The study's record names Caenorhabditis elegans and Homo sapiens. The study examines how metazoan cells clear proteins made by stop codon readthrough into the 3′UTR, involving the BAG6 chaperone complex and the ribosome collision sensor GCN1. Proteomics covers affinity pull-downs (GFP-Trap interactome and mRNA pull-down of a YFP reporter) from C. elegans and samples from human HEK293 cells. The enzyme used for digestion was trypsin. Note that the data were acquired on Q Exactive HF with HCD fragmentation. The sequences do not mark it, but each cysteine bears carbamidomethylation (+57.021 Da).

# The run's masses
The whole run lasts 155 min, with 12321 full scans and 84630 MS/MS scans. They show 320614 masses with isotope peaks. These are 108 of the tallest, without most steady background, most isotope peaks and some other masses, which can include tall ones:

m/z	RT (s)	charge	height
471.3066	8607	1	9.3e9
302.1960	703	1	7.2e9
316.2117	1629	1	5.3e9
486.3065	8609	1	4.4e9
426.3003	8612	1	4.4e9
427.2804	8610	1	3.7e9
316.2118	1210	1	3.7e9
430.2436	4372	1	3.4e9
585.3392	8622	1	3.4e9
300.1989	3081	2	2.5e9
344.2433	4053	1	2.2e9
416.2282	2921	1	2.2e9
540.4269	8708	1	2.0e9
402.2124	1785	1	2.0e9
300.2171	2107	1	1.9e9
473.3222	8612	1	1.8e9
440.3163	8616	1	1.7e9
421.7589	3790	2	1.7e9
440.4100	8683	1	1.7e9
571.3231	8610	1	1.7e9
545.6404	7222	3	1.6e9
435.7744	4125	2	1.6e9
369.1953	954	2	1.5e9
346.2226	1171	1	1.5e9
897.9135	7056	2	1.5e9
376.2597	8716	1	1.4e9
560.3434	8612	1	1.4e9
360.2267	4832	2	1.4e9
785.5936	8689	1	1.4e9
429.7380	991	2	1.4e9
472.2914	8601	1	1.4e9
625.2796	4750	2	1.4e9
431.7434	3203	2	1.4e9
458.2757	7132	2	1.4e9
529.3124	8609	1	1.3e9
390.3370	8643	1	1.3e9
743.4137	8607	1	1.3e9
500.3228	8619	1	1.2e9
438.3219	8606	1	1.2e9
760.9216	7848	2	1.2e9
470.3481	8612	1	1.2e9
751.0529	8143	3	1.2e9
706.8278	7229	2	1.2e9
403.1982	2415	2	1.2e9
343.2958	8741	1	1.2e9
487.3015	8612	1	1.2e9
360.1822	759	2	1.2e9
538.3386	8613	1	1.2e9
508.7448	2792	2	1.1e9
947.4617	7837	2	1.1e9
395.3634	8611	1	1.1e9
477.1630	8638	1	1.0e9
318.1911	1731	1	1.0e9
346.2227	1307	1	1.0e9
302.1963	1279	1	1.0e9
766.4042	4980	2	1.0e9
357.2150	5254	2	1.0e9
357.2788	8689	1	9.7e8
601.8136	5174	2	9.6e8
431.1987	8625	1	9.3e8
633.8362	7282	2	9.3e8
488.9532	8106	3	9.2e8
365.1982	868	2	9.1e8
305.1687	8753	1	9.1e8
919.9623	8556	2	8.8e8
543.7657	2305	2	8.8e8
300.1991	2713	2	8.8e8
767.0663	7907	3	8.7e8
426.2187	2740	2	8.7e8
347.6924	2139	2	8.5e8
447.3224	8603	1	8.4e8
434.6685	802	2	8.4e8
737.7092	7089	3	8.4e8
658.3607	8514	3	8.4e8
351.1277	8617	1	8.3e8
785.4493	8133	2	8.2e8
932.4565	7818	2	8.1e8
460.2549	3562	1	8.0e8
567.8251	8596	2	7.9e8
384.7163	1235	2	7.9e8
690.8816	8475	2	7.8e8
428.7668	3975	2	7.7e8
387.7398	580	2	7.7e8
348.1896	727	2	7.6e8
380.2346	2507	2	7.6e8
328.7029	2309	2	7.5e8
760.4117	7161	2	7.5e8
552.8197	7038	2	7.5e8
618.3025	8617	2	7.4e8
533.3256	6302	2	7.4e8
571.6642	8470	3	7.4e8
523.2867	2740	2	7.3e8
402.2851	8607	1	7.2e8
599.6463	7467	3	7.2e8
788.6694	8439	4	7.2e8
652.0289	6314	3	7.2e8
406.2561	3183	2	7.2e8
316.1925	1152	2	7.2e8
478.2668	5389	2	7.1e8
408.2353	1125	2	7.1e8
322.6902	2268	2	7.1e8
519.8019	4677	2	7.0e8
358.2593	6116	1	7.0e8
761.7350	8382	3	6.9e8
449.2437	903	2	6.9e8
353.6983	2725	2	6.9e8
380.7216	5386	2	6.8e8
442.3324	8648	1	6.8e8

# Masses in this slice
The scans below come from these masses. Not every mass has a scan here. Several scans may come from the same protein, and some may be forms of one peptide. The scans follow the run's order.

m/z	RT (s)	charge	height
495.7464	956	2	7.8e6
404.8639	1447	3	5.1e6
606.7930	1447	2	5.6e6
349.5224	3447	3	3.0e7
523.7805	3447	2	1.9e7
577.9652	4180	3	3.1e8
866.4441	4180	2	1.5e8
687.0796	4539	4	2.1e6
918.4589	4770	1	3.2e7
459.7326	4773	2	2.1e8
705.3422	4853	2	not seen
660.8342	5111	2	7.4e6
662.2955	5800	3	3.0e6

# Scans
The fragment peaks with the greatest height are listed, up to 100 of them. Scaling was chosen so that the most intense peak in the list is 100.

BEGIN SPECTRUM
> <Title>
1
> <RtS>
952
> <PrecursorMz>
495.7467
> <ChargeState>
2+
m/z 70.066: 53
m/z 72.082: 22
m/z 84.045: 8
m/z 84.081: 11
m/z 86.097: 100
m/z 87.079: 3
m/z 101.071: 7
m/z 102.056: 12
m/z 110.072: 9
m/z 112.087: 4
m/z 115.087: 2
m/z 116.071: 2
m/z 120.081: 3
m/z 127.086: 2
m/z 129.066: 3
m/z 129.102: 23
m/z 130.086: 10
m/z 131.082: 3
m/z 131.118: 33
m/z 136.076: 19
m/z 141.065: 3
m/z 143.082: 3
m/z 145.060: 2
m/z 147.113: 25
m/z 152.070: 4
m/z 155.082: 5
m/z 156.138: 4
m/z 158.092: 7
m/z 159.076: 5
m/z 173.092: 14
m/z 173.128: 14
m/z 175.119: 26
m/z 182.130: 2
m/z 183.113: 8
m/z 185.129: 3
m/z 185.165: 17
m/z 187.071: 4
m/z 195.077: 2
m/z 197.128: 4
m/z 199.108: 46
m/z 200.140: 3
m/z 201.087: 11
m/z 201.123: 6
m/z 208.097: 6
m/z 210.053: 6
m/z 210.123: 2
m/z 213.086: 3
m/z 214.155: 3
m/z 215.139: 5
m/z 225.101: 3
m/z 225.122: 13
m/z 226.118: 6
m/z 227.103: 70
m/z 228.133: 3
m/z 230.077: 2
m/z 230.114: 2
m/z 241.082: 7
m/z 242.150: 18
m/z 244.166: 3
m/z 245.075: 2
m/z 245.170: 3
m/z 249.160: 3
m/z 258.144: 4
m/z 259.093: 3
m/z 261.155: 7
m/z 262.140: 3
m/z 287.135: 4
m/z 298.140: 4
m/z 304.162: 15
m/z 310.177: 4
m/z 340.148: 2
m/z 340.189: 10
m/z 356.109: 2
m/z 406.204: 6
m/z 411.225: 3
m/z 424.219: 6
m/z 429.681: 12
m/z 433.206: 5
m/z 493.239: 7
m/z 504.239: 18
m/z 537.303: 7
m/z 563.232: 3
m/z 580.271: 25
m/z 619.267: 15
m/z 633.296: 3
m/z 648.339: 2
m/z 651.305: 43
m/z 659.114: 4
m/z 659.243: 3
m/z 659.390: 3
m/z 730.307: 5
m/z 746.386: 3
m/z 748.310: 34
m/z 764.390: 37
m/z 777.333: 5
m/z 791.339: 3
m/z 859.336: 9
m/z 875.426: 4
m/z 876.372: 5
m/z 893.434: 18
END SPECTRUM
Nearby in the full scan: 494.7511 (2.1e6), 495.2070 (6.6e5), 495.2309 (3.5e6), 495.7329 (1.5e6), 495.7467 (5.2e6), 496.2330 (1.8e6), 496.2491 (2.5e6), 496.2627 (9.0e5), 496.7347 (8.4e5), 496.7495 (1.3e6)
ID: PEIASSGSSR
Confidence: very high, 99%
Protein: Small ribosomal subunit protein RACK1 (rack-1, Q21215)
Annotated peaks:
ion	m/z
y1	175.12
y4	406.20
y5	493.24
y6	580.27
y7	651.31
y8	764.39
y9	893.43
b2	227.10
b3	340.19
b4	411.23
y1-17	158.09
y7-18	633.30
y8-18	746.39
y9-18	875.43
a2	199.11
int AS-28	131.08
int AS-18	141.07
int SG	145.06
int AS	159.08
int IA	185.13
Imm-P	70.07
Imm-E-18	84.05
Imm-L/I	86.10
Imm-E	102.06
Imm-R-17	112.09

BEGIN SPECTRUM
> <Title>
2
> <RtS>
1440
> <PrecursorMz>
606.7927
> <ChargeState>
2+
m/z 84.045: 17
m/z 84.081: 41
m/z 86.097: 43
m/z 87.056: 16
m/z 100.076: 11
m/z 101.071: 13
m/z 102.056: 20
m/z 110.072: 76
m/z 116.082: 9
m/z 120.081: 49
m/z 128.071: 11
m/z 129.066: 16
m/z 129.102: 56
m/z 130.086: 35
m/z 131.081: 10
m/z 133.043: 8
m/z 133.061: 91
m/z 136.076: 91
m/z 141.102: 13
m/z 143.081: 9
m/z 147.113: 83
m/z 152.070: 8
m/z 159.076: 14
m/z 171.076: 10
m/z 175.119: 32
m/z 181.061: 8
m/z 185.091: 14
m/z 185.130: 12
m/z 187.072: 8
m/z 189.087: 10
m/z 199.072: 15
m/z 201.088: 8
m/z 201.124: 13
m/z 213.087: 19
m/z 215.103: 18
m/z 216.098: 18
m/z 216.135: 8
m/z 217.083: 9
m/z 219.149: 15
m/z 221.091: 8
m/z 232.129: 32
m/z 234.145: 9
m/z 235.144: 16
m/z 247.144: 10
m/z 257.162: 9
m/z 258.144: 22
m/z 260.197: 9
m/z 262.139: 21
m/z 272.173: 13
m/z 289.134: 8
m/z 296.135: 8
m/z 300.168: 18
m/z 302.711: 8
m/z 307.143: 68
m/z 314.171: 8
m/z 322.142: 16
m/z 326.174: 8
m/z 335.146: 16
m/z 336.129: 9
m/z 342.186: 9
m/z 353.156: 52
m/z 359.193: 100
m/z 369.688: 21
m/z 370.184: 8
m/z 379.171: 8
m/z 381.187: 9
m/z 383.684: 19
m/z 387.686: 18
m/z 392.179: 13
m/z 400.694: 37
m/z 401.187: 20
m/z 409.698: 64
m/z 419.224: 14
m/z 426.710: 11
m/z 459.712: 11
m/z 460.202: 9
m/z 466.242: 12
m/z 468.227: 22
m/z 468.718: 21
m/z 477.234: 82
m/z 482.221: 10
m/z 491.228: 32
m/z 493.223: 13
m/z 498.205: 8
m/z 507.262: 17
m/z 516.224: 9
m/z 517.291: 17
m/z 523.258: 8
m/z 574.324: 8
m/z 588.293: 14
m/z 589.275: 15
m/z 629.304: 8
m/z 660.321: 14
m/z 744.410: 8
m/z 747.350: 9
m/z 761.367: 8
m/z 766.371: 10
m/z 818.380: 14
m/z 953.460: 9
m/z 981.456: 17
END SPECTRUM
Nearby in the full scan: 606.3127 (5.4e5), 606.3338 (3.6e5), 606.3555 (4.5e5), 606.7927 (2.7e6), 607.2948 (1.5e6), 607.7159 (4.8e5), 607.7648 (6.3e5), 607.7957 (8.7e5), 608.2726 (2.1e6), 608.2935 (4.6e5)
ID: TNHIGHTGYVN
Confidence: very high, 99%
Protein: Small ribosomal subunit protein RACK1 (rack-1, Q21215)
Annotated peaks:
ion	m/z
y1	133.06
y2	232.13
y7	747.35
b2	216.10
b3	353.16
b4	466.24
b5	523.26
b5^2+	262.14
b6	660.32
b7	761.37
b7^2+	381.19
b8	818.38
b8^2+	409.70
b9	981.46
b9^2+	491.23
y2-17	215.10
b2-17	199.07
b3-18	335.15
b3-17	336.13
b8-18^2+	400.69
b8-17^2+	401.19
b9-18^2+	482.22
a9	953.46
int GHT	296.14
int TGY	322.14
Imm-L/I	86.10
Imm-N	87.06
Imm-H	110.07
Imm-Y	136.08

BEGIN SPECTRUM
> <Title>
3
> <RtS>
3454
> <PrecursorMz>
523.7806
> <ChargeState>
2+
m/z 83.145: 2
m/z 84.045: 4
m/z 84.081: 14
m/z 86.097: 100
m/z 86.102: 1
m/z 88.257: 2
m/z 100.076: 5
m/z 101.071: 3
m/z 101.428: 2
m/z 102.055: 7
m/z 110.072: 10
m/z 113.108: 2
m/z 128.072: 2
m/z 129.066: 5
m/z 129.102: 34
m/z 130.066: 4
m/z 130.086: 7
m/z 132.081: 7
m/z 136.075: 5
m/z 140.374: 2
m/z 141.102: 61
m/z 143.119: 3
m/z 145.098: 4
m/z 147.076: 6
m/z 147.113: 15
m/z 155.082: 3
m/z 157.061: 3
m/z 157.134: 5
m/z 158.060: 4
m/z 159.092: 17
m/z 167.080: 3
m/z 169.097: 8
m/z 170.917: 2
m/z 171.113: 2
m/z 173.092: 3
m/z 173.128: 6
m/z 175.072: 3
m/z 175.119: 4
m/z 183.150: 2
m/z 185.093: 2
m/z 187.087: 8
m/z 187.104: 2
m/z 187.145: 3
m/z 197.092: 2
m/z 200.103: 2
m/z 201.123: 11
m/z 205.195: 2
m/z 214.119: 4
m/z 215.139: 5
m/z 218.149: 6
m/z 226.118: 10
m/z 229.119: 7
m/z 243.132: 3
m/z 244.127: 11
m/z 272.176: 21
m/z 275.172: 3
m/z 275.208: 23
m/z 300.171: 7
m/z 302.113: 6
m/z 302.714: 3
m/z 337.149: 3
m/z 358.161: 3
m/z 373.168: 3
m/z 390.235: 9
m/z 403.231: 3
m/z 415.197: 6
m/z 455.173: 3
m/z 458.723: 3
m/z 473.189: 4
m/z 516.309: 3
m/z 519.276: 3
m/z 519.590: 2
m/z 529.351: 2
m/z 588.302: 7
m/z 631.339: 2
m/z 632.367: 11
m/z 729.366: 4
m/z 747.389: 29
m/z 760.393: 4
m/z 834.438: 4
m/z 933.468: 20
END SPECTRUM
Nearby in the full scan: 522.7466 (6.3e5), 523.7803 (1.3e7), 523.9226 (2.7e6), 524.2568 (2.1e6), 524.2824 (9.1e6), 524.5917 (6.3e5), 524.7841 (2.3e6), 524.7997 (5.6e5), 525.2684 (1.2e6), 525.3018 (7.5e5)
ID: IWDLEDKK
Confidence: high, 90%
Other candidates: LWDLEDKK, very low, 5%
I/L variants: identical fragment masses.
Protein: Small ribosomal subunit protein RACK1 (rack-1, Q21215) (or a close relative)
Annotated peaks (first sequence):
ion	m/z
y1	147.11
y2	275.21
y3	390.24
y4	519.28
y5	632.37
y6	747.39
y7	933.47
b2	300.17
b3	415.20
y1-18	129.10
y1-17	130.09
y7-17^2+	458.72
a2	272.18
int DL-28	201.12
int LE-28	215.14
int DL	229.12
int LE	243.13
int DK	244.13
int WD	302.11
int DLE	358.16
int DLED	473.19
Imm-E-18	84.05
Imm-K-17	84.08
Imm-L/I	86.10
Imm-E	102.06
Imm-W	159.09

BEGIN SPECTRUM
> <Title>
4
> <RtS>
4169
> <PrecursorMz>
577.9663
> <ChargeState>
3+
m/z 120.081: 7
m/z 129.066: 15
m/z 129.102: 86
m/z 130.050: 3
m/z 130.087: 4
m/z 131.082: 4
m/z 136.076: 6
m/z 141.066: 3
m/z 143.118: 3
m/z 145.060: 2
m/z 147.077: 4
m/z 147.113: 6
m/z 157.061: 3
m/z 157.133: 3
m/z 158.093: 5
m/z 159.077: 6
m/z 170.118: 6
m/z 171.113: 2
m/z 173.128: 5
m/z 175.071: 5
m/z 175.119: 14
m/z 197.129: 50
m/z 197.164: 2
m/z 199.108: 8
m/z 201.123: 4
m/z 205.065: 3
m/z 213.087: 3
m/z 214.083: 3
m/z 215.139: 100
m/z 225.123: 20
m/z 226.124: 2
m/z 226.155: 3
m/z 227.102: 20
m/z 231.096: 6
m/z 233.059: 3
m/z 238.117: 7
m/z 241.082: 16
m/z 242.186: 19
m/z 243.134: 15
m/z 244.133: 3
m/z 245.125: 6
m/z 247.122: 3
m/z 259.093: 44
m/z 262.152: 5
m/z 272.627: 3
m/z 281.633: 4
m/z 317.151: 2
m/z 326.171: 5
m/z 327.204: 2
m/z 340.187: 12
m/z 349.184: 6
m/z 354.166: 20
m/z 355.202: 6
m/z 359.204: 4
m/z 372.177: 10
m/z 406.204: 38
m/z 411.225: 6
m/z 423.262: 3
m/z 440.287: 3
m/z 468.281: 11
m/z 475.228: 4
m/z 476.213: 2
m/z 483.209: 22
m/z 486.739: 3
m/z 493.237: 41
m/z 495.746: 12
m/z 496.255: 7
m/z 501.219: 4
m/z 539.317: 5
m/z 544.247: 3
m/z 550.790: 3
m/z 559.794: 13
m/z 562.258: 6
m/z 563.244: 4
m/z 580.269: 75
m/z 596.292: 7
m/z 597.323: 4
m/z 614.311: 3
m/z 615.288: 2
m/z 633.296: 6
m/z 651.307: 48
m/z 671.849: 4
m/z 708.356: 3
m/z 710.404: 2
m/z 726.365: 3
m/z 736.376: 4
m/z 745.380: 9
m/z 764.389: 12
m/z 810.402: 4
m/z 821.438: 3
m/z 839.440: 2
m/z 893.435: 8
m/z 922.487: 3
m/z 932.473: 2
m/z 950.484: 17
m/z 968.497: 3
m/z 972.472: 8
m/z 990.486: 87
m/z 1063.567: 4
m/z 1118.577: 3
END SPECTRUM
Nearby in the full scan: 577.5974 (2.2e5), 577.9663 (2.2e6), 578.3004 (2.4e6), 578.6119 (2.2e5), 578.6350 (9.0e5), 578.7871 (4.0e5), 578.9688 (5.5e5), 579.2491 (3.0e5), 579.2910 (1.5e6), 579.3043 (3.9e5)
Against scan 1, this peptide measures about 741.40 Da heavier. Recurring here: that scan's y1, y4, y5, y6, y7, y8 and y9. Shifted by that mass: scan 1's b2 to 968.50 (b8 here).
ID: EIEELKPEIASSGSSR
Confidence: very high, 99%
Protein: Small ribosomal subunit protein RACK1 (rack-1, Q21215)
Annotated peaks:
ion	m/z
y1	175.12
y2	262.15
y3	349.18
y4	406.20
y5	493.24
y5^2+	247.12
y6	580.27
y7	651.31
y8	764.39
y9	893.44
y10	990.49
y10^2+	495.75
y11	1118.58
y11^2+	559.79
y14^2+	745.38
b2	243.13
b3	372.18
b4	501.22
b8	968.50
y1-17	158.09
y2-17	245.13
y5-18	475.23
y5-17	476.21
y5-18^2+	238.12
y6-18	562.26
y6-17	563.24
y6-18^2+	281.63
y7-18	633.30
y7-18^2+	317.15
y10-18	972.47
y10-18^2+	486.74
y11-18^2+	550.79
y13-18^2+	671.85
y14-18^2+	736.38
b2-18	225.12
b3-18	354.17
b4-18	483.21
b5-18	596.29
b7-18	821.44
b7-18^2+	411.23
b8-18	950.48
b9-18	1063.57
a2	215.14
int AS-28	131.08
int AS-18	141.07
int SG	145.06
int SS-28	147.08
int SS-18	157.06
int AS	159.08
int SS	175.07
int PE-28	199.11
int KP	226.16
int PE	227.10
int EE-28	231.10
int EE-18	241.08
int LK	242.19
int EE	259.09
int PEI	340.19
int ELKP	468.28
b2-18 isotope	226.12

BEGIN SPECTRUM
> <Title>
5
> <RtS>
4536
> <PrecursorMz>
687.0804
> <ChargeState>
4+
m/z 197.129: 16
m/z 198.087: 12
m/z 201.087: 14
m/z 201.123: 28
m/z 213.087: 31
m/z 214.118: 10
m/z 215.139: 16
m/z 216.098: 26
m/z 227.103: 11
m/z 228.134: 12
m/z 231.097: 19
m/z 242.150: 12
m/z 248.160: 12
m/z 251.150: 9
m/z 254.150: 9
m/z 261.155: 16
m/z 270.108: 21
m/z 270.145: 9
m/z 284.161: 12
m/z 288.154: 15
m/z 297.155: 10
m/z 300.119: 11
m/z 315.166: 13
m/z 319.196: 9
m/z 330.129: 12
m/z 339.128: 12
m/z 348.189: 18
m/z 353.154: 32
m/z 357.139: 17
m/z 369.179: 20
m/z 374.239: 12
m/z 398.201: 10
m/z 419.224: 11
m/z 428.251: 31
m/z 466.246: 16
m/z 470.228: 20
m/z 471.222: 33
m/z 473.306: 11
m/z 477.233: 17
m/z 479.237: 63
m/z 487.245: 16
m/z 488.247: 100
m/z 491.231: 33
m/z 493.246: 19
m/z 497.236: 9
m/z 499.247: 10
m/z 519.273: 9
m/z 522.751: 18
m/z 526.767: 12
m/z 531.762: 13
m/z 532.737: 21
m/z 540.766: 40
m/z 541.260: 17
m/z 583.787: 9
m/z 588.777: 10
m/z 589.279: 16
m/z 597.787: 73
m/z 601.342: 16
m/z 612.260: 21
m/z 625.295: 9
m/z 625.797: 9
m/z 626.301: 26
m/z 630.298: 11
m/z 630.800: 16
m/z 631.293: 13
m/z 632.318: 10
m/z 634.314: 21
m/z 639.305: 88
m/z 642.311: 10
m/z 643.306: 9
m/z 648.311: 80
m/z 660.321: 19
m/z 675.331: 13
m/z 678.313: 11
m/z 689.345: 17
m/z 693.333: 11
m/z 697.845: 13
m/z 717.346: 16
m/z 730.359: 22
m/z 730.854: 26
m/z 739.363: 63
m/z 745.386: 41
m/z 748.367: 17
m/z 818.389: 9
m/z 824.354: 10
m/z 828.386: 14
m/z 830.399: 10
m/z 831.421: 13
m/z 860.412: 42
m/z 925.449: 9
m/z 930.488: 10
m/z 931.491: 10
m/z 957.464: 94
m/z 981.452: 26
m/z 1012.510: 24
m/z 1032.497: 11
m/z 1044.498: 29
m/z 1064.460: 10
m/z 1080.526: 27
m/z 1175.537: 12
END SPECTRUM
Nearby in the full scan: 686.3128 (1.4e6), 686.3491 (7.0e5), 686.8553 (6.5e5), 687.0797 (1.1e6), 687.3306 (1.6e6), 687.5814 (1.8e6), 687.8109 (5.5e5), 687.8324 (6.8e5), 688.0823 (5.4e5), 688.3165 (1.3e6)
Against scan 2, the neutral mass is about 1532.72 Da heavier. Shared peaks include that scan's b2, b3, b4, b6, b8, b9 and b9^2+.
ID: TNHIGHTGYVNTVTVSP(+15.99)DGSLCASGGK
Confidence: moderate, 70%
Protein: Small ribosomal subunit protein RACK1 (rack-1, Q21215), if the peptide is right
Annotated peaks:
ion	m/z
y3	261.16
y4	348.19
y5	419.22
y11	1064.46
y11^2+	532.74
b2	216.10
b3	353.15
b4	466.25
b6	660.32
b8	818.39
b9	981.45
b9^2+	491.23
b10	1080.53
b10^2+	540.77
b11^2+	597.79
b12^2+	648.31
b13^2+	697.85
b14^2+	748.37
b14^3+	499.25
b2-18	198.09
b6-18	642.31
b10-18^2+	531.76
b11-18^2+	588.78
b11-17^2+	589.28
b12-18^2+	639.31
b14-18^2+	739.36
int TVS-18	270.15
int TVS	288.15
int VNT-18	297.16
int VNT	315.17

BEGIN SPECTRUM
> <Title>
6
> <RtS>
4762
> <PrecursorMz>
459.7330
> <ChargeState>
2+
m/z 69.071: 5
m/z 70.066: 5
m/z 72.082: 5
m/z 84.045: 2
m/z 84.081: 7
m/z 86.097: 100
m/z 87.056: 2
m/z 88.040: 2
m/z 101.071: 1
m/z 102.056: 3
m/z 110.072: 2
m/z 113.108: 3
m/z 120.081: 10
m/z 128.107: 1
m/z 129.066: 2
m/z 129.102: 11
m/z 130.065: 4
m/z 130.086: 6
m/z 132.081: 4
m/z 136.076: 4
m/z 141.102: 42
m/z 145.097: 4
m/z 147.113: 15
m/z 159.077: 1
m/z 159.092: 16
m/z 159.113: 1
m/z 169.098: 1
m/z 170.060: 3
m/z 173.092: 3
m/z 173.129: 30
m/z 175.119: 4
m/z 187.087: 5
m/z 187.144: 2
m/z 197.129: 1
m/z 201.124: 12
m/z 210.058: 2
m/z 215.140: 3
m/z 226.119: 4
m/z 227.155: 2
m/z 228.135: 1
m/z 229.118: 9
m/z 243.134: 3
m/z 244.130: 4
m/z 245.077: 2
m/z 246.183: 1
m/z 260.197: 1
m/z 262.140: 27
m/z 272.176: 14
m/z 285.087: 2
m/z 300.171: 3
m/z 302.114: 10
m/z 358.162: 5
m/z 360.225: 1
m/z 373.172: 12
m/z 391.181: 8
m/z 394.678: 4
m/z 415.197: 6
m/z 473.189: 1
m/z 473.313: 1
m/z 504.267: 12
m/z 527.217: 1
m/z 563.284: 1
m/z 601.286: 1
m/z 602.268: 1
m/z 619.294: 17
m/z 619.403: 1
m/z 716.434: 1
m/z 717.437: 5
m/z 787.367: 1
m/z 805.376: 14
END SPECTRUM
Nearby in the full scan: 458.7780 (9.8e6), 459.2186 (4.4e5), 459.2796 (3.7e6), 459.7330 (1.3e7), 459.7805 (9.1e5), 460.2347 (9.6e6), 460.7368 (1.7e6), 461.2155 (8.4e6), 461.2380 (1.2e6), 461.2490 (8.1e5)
Compared with scan 3, the neutral mass is about 128.10 Da lighter. Recurring here: scan 3's b2, b3 and y1. Moved by the same mass: that scan's y3 to 262.14 (y2 here), y4 to 391.18 (y3 here), y5 to 504.27 (y4 here), y6 to 619.29 (y5 here), y7 to 805.38 (y6 here).
ID: IWDLEDK
Confidence: high, 90%
Other candidates: LWDLEDK, very low, 5%
I/L variants: identical fragment masses.
Protein: Small ribosomal subunit protein RACK1 (rack-1, Q21215) (or a close relative)
Annotated peaks (first sequence):
ion	m/z
y1	147.11
y2	262.14
y3	391.18
y4	504.27
y5	619.29
y6	805.38
b2	300.17
b3	415.20
y1-18	129.10
y1-17	130.09
y2-18	244.13
y3-18	373.17
y5-18	601.29
y5-17	602.27
y6-18	787.37
y6-17^2+	394.68
a2	272.18
int DL-28	201.12
int LE-28	215.14
int DL	229.12
int LE	243.13
int ED	245.08
int WD	302.11
int DLE	358.16
int DLED	473.19
Imm-E-18	84.05
Imm-K-17	84.08
Imm-L/I	86.10
Imm-D	88.04
Imm-E	102.06
Imm-W	159.09

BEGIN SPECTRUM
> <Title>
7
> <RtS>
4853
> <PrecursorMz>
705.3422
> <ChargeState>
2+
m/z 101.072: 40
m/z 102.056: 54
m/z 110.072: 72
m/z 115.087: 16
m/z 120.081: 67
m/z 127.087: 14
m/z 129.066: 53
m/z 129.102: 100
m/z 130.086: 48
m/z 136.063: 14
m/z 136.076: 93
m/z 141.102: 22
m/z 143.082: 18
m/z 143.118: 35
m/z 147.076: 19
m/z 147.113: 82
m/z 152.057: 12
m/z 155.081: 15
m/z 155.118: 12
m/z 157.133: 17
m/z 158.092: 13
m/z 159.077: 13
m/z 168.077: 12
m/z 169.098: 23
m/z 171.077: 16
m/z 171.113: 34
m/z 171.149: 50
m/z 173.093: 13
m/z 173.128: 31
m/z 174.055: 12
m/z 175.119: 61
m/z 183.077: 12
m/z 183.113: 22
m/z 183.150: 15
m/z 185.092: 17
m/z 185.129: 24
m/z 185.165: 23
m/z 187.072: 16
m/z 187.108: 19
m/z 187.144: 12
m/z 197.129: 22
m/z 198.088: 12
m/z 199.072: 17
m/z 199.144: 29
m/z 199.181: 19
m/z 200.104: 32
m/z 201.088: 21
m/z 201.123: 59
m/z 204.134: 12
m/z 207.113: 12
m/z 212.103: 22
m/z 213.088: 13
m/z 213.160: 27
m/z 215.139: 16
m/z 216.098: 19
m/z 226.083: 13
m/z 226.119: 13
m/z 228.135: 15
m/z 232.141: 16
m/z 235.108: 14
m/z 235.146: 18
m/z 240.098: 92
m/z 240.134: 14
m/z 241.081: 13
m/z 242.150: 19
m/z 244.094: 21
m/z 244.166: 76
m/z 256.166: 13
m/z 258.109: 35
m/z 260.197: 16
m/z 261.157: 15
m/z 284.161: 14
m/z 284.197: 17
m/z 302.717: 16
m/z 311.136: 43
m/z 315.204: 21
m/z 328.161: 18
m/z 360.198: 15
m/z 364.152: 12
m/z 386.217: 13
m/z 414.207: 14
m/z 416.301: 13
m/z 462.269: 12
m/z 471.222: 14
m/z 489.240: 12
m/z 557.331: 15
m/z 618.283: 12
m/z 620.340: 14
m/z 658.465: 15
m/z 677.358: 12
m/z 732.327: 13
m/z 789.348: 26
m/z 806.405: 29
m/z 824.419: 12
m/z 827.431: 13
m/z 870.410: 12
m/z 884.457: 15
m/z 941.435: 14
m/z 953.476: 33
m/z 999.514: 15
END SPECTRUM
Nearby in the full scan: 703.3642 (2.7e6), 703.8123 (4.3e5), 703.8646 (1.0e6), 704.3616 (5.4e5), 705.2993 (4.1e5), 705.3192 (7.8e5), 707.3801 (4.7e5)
ID: EQAQFGEASFAPK
Confidence: very high, 99%
Protein: Arrestin domain-containing protein 17 (arrd-17, O45782)
Annotated peaks:
ion	m/z
y1	147.11
y2	244.17
y3	315.20
y4	462.27
y6	620.34
y8	806.41
y9	953.48
b2	258.11
y1-18	129.10
y1-17	130.09
b2-18	240.10
b2-17	241.08
b3-18	311.14
a1	102.06
int QAQ	328.16
Imm-Q	101.07
Imm-F	120.08

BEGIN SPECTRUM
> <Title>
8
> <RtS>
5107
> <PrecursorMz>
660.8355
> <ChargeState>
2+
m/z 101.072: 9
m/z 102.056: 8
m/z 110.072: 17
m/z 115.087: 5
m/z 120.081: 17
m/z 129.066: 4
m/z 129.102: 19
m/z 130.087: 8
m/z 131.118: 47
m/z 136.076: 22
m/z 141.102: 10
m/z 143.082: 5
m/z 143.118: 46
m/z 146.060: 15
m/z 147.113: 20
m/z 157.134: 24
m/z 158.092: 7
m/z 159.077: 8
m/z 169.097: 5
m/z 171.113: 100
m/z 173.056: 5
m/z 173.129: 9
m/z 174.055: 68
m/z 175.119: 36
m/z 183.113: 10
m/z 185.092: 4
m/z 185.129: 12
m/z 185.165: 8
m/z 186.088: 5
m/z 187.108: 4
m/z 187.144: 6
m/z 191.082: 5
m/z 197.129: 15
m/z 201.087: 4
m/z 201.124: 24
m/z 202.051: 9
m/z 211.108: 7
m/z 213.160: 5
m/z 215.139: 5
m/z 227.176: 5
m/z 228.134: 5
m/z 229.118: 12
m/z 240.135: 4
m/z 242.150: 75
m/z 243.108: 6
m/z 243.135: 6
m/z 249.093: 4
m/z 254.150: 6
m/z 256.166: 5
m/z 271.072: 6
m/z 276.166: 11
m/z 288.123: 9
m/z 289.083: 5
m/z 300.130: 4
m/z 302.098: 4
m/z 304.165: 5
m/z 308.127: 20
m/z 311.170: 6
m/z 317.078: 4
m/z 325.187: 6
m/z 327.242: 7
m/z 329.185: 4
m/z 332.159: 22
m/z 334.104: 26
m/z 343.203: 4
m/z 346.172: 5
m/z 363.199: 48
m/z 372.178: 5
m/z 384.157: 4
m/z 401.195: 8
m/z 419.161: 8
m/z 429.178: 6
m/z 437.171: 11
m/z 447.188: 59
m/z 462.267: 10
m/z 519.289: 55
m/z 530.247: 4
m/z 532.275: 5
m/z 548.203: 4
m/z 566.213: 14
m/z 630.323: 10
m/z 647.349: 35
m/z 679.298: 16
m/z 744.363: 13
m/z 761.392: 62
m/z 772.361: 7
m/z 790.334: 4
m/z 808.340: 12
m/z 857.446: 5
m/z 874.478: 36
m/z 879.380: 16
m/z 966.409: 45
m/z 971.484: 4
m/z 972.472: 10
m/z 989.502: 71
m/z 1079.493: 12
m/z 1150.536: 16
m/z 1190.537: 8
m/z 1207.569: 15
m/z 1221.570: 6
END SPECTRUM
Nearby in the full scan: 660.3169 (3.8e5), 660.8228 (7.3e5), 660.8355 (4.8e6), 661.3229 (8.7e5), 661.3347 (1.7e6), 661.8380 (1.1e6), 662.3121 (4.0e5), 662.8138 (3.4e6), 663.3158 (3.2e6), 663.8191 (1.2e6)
ID: LW(+31.99)DLNQGVSTR
Confidence: high, 90%
Protein: Small ribosomal subunit protein RACK1 (rack-1, Q21215)
Annotated peaks:
ion	m/z
y1	175.12
y2	276.17
y3	363.20
y4	462.27
y5	519.29
y6	647.35
y7	761.39
y8	874.48
y9	989.50
y10	1207.57
b2	332.16
b3	447.19
y1-17	158.09
y3-17	346.17
y6-17	630.32
y7-17	744.36
y8-17	857.45
y9-18	971.48
y9-17	972.47
y10-17	1190.54
b3-18	429.18
a2	304.17
int NQG	300.13
Imm-Q	101.07

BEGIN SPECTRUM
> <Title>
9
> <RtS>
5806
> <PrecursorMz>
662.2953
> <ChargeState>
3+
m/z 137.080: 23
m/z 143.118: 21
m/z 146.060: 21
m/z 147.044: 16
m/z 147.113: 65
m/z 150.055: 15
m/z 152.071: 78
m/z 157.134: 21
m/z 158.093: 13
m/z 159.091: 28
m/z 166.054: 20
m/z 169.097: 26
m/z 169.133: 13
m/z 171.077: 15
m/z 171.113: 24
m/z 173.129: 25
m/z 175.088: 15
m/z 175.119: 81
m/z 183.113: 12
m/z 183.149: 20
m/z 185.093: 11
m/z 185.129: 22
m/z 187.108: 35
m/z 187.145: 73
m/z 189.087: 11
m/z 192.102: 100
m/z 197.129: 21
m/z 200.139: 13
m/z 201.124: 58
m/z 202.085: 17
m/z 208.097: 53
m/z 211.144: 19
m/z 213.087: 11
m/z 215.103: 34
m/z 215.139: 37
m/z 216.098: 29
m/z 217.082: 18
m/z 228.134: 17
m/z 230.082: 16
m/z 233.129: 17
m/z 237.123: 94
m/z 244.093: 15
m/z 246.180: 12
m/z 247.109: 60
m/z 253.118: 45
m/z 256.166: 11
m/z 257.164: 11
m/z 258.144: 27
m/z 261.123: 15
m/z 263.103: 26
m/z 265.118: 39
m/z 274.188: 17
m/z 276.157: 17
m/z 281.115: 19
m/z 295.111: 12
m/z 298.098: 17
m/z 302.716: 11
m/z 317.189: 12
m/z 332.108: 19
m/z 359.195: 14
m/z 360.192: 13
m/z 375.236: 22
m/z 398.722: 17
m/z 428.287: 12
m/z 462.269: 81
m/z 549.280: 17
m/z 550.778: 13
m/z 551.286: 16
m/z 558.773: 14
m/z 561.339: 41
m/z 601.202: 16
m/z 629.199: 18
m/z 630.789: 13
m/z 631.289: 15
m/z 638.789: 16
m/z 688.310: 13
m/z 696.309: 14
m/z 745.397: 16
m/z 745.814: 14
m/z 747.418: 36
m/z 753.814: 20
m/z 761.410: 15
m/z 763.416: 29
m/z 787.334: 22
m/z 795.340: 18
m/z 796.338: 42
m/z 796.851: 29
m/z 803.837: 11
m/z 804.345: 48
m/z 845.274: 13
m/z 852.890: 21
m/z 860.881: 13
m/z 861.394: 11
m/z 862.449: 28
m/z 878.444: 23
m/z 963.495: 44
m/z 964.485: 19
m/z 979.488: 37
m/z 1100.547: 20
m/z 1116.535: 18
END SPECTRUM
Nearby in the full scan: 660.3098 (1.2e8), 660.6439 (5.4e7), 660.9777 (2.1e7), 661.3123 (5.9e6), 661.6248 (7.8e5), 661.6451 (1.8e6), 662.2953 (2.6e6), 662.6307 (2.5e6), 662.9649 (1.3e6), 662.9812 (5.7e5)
ID: YTITDDCH(+15.99)TDWVSTVR
Confidence: low, 45%
Other candidates: YTITDDCHTDW(+15.99)VSTVR, very low, 20%
Too few site-determining ions to place the modification firmly.
Protein: Small ribosomal subunit protein RACK1 (rack-1, Q21215), if the peptide is right
Annotated peaks (first sequence):
ion	m/z
y1	175.12
y2	274.19
y3	375.24
y4	462.27
y5	561.34
y6	747.42
y7	862.45
y8	963.50
y9	1116.54
y9^2+	558.77
y10^2+	638.79
y11^2+	696.31
y12^2+	753.81
y13^2+	804.35
y14^2+	860.88
b2	265.12
y1-17	158.09
y2-17	257.16
y13-18^2+	795.34
b2-18	247.11
b3-18	360.19
a2	237.12
int TDD	332.11
Imm-W	159.09

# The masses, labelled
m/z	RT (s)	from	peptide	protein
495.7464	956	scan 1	PEIASSGSSR	rack-1
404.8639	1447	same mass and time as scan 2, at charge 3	TNHIGHTGYVN	rack-1
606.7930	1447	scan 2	TNHIGHTGYVN	rack-1
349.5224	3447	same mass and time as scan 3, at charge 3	IWDLEDKK	rack-1 (or a close relative)
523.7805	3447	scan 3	IWDLEDKK	rack-1 (or a close relative)
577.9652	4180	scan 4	EIEELKPEIASSGSSR	rack-1
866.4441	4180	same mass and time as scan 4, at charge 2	EIEELKPEIASSGSSR	rack-1
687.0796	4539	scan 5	TNHIGHTGYVNTVTVSP(+15.99)DGSLCASGGK (uncertain)	rack-1, if the peptide is right
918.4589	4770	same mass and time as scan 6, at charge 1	IWDLEDK	rack-1 (or a close relative)
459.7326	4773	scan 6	IWDLEDK	rack-1 (or a close relative)
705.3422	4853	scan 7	EQAQFGEASFAPK	arrd-17
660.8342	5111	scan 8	LW(+31.99)DLNQGVSTR	rack-1
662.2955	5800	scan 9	YTITDDCH(+15.99)TDWVSTVR (only a guess)	rack-1, if the peptide is right

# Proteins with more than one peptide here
- Scans 1, 2, 3, 4, 6 and 8: 6 peptides of Small ribosomal subunit protein RACK1 (rack-1, Q21215). These scans cover residues 95-105, 192-202 and 264-287 of its 325 residues. 2 of the peptides could also come from a close relative. Scans 5 and 9 may belong here too.